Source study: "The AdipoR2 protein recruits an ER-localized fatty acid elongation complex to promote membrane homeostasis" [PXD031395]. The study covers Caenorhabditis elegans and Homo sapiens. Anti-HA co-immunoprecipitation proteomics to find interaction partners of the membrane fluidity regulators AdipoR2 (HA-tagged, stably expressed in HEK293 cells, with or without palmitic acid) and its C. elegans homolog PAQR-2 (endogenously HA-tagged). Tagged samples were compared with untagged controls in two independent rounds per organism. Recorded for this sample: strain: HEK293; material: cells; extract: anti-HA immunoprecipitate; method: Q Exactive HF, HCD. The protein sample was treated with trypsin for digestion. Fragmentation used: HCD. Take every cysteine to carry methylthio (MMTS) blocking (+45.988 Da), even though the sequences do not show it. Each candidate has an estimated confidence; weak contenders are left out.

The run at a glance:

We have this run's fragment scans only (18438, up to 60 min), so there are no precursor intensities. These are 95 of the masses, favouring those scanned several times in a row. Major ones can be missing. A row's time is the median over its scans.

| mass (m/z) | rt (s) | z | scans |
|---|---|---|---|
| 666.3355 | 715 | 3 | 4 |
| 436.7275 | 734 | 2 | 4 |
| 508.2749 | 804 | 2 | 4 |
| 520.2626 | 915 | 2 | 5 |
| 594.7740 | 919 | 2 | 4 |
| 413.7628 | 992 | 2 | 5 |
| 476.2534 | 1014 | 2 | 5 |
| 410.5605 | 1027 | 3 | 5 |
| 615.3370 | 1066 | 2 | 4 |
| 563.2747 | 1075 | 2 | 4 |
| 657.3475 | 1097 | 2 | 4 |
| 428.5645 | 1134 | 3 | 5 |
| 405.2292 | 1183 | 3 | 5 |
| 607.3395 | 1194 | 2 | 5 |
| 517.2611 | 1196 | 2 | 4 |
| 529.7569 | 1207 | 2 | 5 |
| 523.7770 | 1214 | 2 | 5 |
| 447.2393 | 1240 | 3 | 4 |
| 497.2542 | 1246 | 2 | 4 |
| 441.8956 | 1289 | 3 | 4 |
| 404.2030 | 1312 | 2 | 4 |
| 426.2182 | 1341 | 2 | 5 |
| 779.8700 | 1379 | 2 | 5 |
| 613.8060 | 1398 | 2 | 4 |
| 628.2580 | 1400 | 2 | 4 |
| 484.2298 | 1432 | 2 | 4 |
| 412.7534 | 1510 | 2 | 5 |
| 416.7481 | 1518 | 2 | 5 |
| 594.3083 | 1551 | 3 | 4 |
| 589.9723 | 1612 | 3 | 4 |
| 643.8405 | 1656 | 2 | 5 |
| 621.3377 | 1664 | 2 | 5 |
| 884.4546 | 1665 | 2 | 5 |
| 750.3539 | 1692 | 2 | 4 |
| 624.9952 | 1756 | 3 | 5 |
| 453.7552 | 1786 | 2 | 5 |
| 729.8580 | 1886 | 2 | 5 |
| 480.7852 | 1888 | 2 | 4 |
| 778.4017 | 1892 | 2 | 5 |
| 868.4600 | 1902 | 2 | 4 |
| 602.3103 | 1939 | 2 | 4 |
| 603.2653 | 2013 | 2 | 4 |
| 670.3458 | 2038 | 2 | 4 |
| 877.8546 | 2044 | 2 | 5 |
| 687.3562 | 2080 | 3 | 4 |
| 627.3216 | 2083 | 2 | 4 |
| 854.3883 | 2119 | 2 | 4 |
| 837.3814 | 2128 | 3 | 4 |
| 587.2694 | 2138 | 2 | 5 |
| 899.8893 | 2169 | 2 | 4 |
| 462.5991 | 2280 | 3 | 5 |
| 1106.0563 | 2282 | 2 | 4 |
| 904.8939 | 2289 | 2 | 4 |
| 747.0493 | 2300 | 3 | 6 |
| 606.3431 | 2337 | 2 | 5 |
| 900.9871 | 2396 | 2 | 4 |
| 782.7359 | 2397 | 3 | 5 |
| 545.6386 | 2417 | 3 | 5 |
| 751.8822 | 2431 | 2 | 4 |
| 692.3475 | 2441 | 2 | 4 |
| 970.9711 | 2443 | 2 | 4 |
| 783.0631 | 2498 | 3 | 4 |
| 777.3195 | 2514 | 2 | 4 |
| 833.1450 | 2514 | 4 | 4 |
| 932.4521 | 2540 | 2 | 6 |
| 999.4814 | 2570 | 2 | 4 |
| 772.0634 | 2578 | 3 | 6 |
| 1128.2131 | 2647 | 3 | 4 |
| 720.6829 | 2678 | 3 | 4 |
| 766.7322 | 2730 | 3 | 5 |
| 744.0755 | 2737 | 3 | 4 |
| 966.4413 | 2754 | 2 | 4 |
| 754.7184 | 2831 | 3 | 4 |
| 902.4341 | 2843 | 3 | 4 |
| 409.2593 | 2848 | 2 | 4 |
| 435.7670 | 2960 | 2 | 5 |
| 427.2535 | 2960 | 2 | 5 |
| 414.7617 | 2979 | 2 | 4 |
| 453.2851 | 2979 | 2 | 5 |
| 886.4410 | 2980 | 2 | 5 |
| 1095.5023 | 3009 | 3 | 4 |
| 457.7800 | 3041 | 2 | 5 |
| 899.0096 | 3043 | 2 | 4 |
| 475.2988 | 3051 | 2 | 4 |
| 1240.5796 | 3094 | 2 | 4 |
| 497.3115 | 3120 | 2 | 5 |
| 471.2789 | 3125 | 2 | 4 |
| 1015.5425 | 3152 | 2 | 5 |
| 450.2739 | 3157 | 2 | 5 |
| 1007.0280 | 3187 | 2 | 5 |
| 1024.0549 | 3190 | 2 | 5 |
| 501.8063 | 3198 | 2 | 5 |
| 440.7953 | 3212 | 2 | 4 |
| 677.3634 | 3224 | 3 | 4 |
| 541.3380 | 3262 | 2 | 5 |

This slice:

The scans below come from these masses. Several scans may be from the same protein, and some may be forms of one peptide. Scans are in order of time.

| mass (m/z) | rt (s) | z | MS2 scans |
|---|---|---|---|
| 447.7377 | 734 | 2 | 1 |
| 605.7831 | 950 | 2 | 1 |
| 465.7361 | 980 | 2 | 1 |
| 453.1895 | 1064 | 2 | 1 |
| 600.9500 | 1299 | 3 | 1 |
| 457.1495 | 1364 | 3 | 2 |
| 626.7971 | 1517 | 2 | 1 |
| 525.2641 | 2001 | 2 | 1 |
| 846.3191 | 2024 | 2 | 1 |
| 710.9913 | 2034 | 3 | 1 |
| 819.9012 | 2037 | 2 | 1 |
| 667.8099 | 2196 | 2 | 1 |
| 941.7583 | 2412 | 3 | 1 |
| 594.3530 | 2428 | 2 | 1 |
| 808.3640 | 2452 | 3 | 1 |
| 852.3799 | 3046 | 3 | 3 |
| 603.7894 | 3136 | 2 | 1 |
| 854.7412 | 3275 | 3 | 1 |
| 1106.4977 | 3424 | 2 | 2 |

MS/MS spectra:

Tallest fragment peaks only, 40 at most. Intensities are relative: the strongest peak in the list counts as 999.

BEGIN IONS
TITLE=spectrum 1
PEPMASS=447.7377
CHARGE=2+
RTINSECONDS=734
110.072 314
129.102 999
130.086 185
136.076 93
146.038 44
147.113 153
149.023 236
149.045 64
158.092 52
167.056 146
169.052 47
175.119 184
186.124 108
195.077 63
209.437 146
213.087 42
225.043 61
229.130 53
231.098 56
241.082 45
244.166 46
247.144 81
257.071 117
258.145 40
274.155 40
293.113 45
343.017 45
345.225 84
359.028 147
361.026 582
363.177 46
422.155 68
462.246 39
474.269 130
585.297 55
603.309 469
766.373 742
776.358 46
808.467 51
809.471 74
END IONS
Leading candidate: KYEEVAR
How sure: 95%
Other possibilities: none
Peak annotations:
y(6) 766.37
y(5) 603.31
y(1) 175.12
y(4) 474.27
immonium Y 136.08
y(3) 345.23
int. YEE 422.16
y(5)-H2O 585.30
y(2)-NH3 229.13
y(1)-NH3 158.09
b(2)-H2O 274.16

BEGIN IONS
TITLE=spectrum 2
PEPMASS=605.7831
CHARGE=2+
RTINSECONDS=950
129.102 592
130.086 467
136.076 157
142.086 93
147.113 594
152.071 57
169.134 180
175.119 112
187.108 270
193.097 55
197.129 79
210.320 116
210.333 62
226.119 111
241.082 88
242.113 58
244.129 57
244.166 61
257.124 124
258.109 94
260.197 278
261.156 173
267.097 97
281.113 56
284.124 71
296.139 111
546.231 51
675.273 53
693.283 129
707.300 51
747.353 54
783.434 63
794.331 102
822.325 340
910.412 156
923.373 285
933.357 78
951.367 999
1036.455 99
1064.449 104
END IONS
Leading candidate: EDRYEEEIK
How sure: 99%
Other possibilities: none
Peak annotations:
b(7) 951.37
y(1) 147.11
y(1)-H2O 129.10
y(1)-NH3 130.09
b(6) 822.33
a(7) 923.37
y(2) 260.20
immonium Y 136.08
b(5) 693.28
b(8) 1064.45
a(6) 794.33
a(8) 1036.46
b(7)-H2O 933.36
b(5)-H2O 675.27
b(4)-H2O 546.23

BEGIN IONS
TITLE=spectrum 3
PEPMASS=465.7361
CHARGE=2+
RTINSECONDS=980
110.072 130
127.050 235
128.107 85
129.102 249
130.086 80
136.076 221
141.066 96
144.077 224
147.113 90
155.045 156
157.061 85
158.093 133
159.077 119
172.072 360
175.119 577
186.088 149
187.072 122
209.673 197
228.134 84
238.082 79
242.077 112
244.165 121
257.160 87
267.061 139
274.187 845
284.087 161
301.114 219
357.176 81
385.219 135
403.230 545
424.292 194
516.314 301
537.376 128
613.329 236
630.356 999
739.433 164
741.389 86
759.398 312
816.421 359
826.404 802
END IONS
Leading candidate: NGENLEVR
How sure: 99%
Other possibilities: none
Peak annotations:
y(5) 630.36
y(2) 274.19
y(1) 175.12
y(3) 403.23
b(2) 172.07
y(7) 816.42
y(6) 759.40
y(4) 516.31
y(5)-NH3 613.33
a(2) 144.08
b(3) 301.11
b(3)-NH3 284.09
b(2)-NH3 155.05
y(3)-H2O 385.22
y(1)-NH3 158.09
int. GE 187.07
int. GE-CO 159.08
y(2)-NH3 257.16
y(6)-H2O 741.39
int. NL 228.13
int. ENL 357.18

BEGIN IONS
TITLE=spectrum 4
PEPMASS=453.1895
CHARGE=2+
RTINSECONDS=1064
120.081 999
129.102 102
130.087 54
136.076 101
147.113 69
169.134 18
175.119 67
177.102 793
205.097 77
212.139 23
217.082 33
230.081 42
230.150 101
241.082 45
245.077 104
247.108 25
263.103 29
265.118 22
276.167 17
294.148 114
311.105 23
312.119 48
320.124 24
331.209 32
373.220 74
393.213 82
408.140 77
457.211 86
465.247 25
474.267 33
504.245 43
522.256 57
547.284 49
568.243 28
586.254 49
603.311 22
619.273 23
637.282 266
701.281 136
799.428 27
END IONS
Leading candidate: GFDEYM[Oxidation]K
How sure: 99%
Other possibilities: none
Peak annotations:
immonium F 120.08
a(2) 177.10
y(5)-CH4SO 637.28
y(5) 701.28
y(2) 294.15
int. DE 245.08
y(1)-H2O 129.10
y(2)-CH4SO 230.15
immonium Y 136.08
y(3) 457.21
y(3)-CH4SO 393.21
b(2) 205.10
int. DEY 408.14
y(1) 147.11
y(4)-CH4SO 522.26
y(1)-NH3 130.09
y(4) 586.25
int. DE-CO 217.08
int. FD 263.10
y(4)-H2O 568.24
b(3) 320.12
int. YM[Oxidation] 311.11

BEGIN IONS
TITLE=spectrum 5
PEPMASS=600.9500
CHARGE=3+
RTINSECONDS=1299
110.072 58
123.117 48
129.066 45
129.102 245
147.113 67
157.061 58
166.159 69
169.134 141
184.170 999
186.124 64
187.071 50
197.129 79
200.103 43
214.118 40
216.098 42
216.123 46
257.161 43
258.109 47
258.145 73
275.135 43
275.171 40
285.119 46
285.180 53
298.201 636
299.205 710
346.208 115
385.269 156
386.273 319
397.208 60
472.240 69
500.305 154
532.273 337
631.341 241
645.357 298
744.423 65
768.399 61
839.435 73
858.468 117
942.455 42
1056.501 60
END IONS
Leading candidate: SSQPVTCNVAHPATNTK
How sure: 90%
Other possibilities: none
Peak annotations:
y(1)-H2O 129.10
y(6) 631.34
y(8) 839.44
y(1) 147.11
y(7) 768.40
immonium H 110.07
b(2)-H2O 157.06
b(3)-H2O 285.12
a(3) 275.14

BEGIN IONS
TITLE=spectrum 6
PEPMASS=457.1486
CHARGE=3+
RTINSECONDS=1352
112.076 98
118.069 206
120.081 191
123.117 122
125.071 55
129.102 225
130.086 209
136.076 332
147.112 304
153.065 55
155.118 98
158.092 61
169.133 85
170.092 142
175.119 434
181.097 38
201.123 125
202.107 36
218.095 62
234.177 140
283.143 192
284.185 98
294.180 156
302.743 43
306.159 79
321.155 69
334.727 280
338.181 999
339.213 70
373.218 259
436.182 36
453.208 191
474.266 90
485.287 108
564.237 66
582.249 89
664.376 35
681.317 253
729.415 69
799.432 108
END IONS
Leading candidate: unassigned

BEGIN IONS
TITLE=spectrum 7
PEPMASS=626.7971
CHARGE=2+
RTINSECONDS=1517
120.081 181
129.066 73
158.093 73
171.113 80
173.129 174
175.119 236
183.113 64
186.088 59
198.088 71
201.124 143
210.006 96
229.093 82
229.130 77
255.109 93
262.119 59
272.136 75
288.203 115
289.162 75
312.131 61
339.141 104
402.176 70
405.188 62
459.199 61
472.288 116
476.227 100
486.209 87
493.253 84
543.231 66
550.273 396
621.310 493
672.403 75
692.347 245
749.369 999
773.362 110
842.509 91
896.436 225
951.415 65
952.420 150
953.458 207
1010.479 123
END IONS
Leading candidate: AGGGGGFGAAGGFGGR
How sure: 99%
Other possibilities: none
Peak annotations:
y(9) 749.37
y(7) 621.31
y(6) 550.27
y(8) 692.35
y(1) 175.12
y(10) 896.44
y(11) 953.46
immonium F 120.08
y(12) 1010.48
b(6)-H2O 339.14
y(5)-NH3 476.23
b(7)-H2O 486.21
y(5) 493.25
int. GGGG 229.09
y(3)-NH3 272.14
y(3) 289.16
a(3) 158.09
b(2) 129.07
b(8)-H2O 543.23
b(3) 186.09
int. GGF 262.12

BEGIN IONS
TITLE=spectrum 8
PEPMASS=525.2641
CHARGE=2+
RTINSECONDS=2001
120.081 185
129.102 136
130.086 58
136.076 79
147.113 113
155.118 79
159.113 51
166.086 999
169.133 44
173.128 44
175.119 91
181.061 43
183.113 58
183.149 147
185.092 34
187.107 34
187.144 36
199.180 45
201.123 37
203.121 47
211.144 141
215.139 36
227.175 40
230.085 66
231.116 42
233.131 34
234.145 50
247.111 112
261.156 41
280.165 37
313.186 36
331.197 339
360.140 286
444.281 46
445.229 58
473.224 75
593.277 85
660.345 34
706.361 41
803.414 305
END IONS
Leading candidate: VM[Oxidation]PICLPSK
How sure: 99%
Other possibilities: none
Peak annotations:
y(3) 331.20
y(7) 803.41
int. PIC 360.14
y(1)-H2O 129.10
y(1) 147.11
b(2) 247.11
y(5) 593.28
int. PICL 473.22
y(1)-NH3 130.09
b(2)-CH4SO 183.11
y(2) 234.15
y(4) 444.28
y(6) 706.36
b(3)-CH4SO 280.17
y(3)-H2O 313.19

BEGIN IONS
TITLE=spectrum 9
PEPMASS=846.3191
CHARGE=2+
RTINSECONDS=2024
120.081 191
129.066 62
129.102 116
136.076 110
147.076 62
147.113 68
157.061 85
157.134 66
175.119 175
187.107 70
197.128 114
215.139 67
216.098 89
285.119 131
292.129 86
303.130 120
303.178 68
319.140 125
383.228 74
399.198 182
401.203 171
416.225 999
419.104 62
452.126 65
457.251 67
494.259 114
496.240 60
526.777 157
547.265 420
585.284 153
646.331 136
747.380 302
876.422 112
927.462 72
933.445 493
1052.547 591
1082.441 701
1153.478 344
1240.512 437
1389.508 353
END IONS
Leading candidate: SSQCSACGETVMPGSR
How sure: 99%
Other possibilities: none
Peak annotations:
y(4) 416.23
y(10) 1082.44
y(9) 933.45
y(12) 1240.51
y(5) 547.27
y(13) 1389.51
y(11) 1153.48
y(7) 747.38
y(4)-NH3 399.20
y(1) 175.12
y(6) 646.33
b(3)-H2O 285.12
b(3) 303.13
y(8) 876.42
int. SQ 216.10
b(2)-H2O 157.06
b(4) 452.13
a(2) 147.08

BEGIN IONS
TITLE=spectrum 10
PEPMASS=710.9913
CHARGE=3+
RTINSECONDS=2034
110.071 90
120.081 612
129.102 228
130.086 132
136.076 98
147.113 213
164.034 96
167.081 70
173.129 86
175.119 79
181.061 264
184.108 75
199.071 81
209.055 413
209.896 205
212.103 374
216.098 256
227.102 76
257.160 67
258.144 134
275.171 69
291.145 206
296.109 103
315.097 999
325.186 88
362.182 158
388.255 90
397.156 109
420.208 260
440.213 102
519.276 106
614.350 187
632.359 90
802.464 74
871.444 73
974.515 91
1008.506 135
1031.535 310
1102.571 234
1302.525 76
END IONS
Leading candidate: SQPNLDTCAFHEQPELQK
How sure: 90%
Other possibilities: none
Peak annotations:
immonium F 120.08
b(2) 216.10
y(1)-H2O 129.10
y(1) 147.11
y(5) 614.35
y(8) 1008.51
y(2)-NH3 258.14
y(1)-NH3 130.09
int. PNLD 440.21
y(3) 388.26
immonium H 110.07
int. PNL 325.19
b(2)-NH3 199.07
y(7) 871.44
y(2) 275.17
y(2)-H2O 257.16

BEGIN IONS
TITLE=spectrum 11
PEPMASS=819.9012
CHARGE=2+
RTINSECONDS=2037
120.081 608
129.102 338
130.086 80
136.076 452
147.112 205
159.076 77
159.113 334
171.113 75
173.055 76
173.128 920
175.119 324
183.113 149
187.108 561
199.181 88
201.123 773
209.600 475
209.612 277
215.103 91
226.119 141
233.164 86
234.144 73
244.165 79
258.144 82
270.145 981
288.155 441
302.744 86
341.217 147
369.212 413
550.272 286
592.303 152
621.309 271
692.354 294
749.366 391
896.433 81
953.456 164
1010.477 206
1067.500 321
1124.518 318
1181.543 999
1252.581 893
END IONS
Relative to scan 7, the neutral mass is about 386.21 Da heavier. Recurring here: that scan's y(1), y(6), y(7), y(9), y(10), y(11) and y(12).
Leading candidate: SISVAGGGGGFGAAGGFGGR
How sure: 99%
Other possibilities: none
Peak annotations:
y(15) 1181.54
b(3)-H2O 270.15
a(2) 173.13
y(16) 1252.58
b(2) 201.12
immonium F 120.08
int. SV 187.11
b(3) 288.16
b(4)-H2O 369.21
y(9) 749.37
int. SV-CO 159.11
y(1) 175.12
y(13) 1067.50
y(14) 1124.52
y(6) 550.27
y(7) 621.31
y(12) 1010.48
y(11) 953.46
b(2)-H2O 183.11
int. SVA 258.14
y(10) 896.43
int. VA 171.11

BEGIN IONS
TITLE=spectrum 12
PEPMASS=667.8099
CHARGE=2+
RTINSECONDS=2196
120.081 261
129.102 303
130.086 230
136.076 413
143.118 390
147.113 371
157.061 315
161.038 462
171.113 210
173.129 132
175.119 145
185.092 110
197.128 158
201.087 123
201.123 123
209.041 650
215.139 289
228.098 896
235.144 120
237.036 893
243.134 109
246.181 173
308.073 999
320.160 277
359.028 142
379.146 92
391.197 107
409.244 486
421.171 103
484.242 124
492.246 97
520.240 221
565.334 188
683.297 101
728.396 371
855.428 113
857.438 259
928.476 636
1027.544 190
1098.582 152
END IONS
Leading candidate: SCAVAEYGVYVK
How sure: 99%
Other possibilities: none
Peak annotations:
b(3) 308.07
b(2) 237.04
a(2) 209.04
y(8) 928.48
y(3) 409.24
immonium Y 136.08
int. AV-CO 143.12
y(1) 147.11
y(6) 728.40
y(1)-H2O 129.10
int. YGV 320.16
y(7) 857.44
y(1)-NH3 130.09
int. AV 171.11
y(9) 1027.54
y(5) 565.33
y(2) 246.18
y(10) 1098.58
int. AE 201.09
int. AEYG 421.17

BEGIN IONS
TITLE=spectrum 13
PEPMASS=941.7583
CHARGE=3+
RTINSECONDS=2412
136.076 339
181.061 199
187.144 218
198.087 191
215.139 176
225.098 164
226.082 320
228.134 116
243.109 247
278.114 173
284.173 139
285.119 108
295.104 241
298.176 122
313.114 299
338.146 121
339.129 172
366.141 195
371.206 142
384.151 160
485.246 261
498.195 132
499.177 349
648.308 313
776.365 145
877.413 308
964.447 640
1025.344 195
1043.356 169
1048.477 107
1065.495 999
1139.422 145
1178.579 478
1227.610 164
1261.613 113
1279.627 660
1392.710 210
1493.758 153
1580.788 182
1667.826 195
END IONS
Leading candidate: QNSADCTYNLSSTLTLTSTQYNSHK
How sure: 99%
Other possibilities: none
Peak annotations:
y(9) 1065.50
y(11) 1279.63
y(8) 964.45
y(10) 1178.58
b(5)-NH3 499.18
immonium Y 136.08
b(2)-NH3 226.08
y(5) 648.31
y(7) 877.41
b(3)-NH3 313.11
y(4) 485.25
b(2) 243.11
int. TL-CO 187.14
y(12) 1392.71
b(9)-H2O 1025.34
y(15) 1667.83
y(14) 1580.79
int. TL 215.14
int. YN 278.11
b(9) 1043.36
b(2)-H2O 225.10
b(4)-NH3 384.15
y(13) 1493.76
y(6) 776.37
b(10)-NH3 1139.42
y(3) 371.21
y(2) 284.17
b(5)-H2O 498.20
int. NL 228.13
y(11)-H2O 1261.61
y(9)-NH3 1048.48

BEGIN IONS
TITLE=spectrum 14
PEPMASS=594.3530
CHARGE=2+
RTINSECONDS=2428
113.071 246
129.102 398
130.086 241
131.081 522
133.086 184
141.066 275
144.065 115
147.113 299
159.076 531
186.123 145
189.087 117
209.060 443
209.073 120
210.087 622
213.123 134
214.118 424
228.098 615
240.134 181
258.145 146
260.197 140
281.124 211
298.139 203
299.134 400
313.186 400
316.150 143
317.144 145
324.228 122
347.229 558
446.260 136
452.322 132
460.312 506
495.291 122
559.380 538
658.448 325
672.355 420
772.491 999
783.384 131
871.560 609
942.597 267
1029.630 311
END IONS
Leading candidate: GTSAVNVVLSLK
How sure: 99%
Other possibilities: none
Peak annotations:
y(7) 772.49
b(3)-H2O 228.10
y(8) 871.56
y(3) 347.23
y(5) 559.38
b(2) 159.08
a(2) 131.08
y(4) 460.31
int. VN 214.12
int. VNV 313.19
b(4)-H2O 299.13
y(1)-H2O 129.10
y(6) 658.45
y(10) 1029.63
y(1) 147.11
b(2)-H2O 141.07
y(9) 942.60
y(1)-NH3 130.09
int. SAV-H2O 240.13
int. SAV 258.15
int. VN-CO 186.12
b(4) 317.14
y(2) 260.20
int. TS 189.09

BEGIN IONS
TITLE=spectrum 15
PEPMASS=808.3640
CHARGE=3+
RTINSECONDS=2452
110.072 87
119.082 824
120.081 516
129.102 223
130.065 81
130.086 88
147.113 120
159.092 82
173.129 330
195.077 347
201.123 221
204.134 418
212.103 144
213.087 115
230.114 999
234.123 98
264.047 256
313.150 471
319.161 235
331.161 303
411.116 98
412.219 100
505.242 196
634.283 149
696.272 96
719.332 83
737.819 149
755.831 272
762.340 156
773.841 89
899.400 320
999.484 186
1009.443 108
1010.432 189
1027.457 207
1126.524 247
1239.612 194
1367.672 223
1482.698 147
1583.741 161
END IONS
Leading candidate: TQTVCNFTDGALVQHQEWDGK
How sure: 99%
Other possibilities: none
Peak annotations:
b(2) 230.11
immonium F 120.08
b(3)-H2O 313.15
y(2) 204.13
int. TV-CO 173.13
y(7) 899.40
b(3) 331.16
int. CN 264.05
y(9) 1126.52
y(3) 319.16
y(1)-H2O 129.10
y(12) 1367.67
int. TV 201.12
y(8) 1027.46
y(4) 505.24
y(10) 1239.61
y(8)-NH3 1010.43
y(14) 1583.74
y(6) 762.34
y(5) 634.28
y(13) 1482.70
b(2)-H2O 212.10
y(1) 147.11
b(2)-NH3 213.09
y(8)-H2O 1009.44
b(4)-H2O 412.22
int. CNF 411.12
y(1)-NH3 130.09
immonium H 110.07
immonium W 159.09

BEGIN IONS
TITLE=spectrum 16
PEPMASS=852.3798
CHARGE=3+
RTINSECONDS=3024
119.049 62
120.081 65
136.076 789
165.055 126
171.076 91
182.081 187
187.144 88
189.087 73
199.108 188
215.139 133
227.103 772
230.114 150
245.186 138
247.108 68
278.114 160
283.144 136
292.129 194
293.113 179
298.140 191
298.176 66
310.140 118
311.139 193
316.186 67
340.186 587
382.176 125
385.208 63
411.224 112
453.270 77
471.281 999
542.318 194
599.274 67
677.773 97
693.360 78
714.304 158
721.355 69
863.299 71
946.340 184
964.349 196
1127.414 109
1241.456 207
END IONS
Leading candidate: TPQNSADCTYNLSSTLTLTSTQY
How sure: 90%
Other possibilities: none
Peak annotations:
immonium Y 136.08
b(11) 1241.46
b(9) 964.35
y(2)-H2O 292.13
b(2) 199.11
y(1) 182.08
b(9)-H2O 946.34
y(2)-NH3 293.11
b(7) 714.30
y(2) 310.14
b(10) 1127.41
b(8) 863.30
b(6) 599.27
int. TLT 316.19
int. TLT-H2O 298.18

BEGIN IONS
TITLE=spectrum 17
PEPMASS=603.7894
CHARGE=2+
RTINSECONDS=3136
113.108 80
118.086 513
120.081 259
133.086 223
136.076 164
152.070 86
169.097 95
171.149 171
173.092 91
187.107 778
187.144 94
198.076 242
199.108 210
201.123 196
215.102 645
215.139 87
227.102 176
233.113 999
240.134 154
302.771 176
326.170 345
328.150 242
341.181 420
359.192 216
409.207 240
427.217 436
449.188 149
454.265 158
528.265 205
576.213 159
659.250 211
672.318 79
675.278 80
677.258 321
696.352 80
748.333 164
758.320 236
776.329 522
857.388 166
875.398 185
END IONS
Leading candidate: TPEVTCVVVDV
How sure: 99%
Other possibilities: none
Peak annotations:
y(2) 233.11
y(2)-H2O 215.10
b(7) 776.33
y(1) 118.09
b(4) 427.22
int. PEV 326.17
b(6) 677.26
b(3) 328.15
b(4)-H2O 409.21
b(7)-H2O 758.32
b(6)-H2O 659.25
b(2) 199.11
b(5) 528.27
int. VT 201.12
b(8) 875.40
int. PE 227.10
b(8)-H2O 857.39
a(7) 748.33
int. PEVTC 576.21
int. VTCV 449.19
int. PEVTCV 675.28

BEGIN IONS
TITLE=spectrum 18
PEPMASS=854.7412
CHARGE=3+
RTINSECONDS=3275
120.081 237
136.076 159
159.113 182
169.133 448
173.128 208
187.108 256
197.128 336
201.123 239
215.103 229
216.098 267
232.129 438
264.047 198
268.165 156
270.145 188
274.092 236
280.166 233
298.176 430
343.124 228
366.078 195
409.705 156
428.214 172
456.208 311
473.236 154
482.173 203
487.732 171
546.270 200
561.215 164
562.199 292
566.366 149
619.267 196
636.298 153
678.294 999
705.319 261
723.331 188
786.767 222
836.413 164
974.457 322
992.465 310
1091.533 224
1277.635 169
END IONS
Leading candidate: QSSGLYSLSSVVSVTSSSQPVTCNV
How sure: 90%
Other possibilities: none
Peak annotations:
y(6) 678.29
int. PV-CO 169.13
y(2) 232.13
int. PVT 298.18
int. PV 197.13
b(5)-NH3 456.21
b(10)-H2O 992.47
b(2) 216.10
b(7)-H2O 705.32
int. SV 187.11
int. SL 201.12
int. PVT-H2O 280.17
y(2)-NH3 215.10
b(4)-NH3 343.12
b(11)-H2O 1091.53
int. SL-CO 173.13
y(4) 482.17
int. CN 264.05
b(6)-NH3 619.27
b(7) 723.33
int. SV-CO 159.11
b(13)-H2O 1277.64
int. PVTCN 561.22
b(8) 836.41
immonium Y 136.08
b(5) 473.24
b(6) 636.30

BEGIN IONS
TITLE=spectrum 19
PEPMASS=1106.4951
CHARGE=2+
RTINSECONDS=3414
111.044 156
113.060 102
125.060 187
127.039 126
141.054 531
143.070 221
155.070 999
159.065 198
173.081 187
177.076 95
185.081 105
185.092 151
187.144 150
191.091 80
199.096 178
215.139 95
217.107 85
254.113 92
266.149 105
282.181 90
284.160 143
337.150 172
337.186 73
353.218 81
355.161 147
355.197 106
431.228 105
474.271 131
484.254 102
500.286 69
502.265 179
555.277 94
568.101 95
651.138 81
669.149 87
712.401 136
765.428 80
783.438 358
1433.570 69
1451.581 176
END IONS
Leading candidate: APSVFPLAPCCGDTPSSTVTLG
How sure: 60%
Other possibilities: none
Peak annotations:
b(8) 783.44
b(5) 502.27
b(14) 1451.58
b(7) 712.40
a(5) 474.27
b(4) 355.20
b(5)-H2O 484.25
b(8)-H2O 765.43
b(4)-H2O 337.19
b(14)-H2O 1433.57

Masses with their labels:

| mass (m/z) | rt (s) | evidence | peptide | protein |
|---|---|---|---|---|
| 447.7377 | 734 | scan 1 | KYEEVAR | TPM1 (or a close relative) |
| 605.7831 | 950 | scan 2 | EDRYEEEIK | TPM1 |
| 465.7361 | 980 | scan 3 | NGENLEVR | TCN1 |
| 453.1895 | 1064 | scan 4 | GFDEYM[Oxidation]K | FABP5 |
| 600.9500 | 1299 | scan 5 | SSQPVTCNVAHPATNTK | - |
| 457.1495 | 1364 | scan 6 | unknown | - |
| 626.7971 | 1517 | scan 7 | AGGGGGFGAAGGFGGR | KRT2 (or a close relative), a contaminant |
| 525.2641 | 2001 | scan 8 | VM[Oxidation]PICLPSK | HP (or a close relative) |
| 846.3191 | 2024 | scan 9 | SSQCSACGETVMPGSR | FHL3 |
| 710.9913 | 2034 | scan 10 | SQPNLDTCAFHEQPELQK | CST4 (or a close relative) |
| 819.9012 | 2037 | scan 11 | SISVAGGGGGFGAAGGFGGR | KRT2 (or a close relative), a contaminant |
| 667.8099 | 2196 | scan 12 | SCAVAEYGVYVK | HP (or a close relative) |
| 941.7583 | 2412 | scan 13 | QNSADCTYNLSSTLTLTSTQYNSHK | - |
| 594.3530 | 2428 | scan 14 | GTSAVNVVLSLK | TCN1 |
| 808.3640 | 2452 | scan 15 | TQTVCNFTDGALVQHQEWDGK | FABP5 (or a close relative) |
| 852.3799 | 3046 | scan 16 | TPQNSADCTYNLSSTLTLTSTQY | - |
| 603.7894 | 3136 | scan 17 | TPEVTCVVVDV | - |
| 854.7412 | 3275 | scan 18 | QSSGLYSLSSVVSVTSSSQPVTCNV | - |
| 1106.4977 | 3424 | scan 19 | APSVFPLAPCCGDTPSSTVTLG (uncertain) | - |

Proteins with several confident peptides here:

- Scans 1 and 2: 2 peptides of Tropomyosin alpha-1 chain (TPM1, P09493). These scans cover residues 161-167 and 218-226 of its 284 residues. 1 of the peptides could also come from a close relative.
- Scans 3 and 14: 2 peptides of Transcobalamin-1 (TCN1, P20061). These scans cover residues 51-62 and 422-429 of its 433 residues.
- Scans 4 and 15: 2 peptides of Fatty acid-binding protein 5 (FABP5, Q01469). These scans cover residues 18-24 and 83-103 of its 135 residues. 1 of the peptides could also come from a close relative.
- Scans 7 and 11: 2 peptides of Keratin, type II cytoskeletal 2 epidermal (KRT2, P35908), a common contaminant. These scans cover residues 73-92 of its 639 residues.
- Scans 8 and 12: 2 peptides of Haptoglobin (HP, P00738). These scans cover residues 262-270 and 380-391 of its 406 residues. Each could also come from a close relative.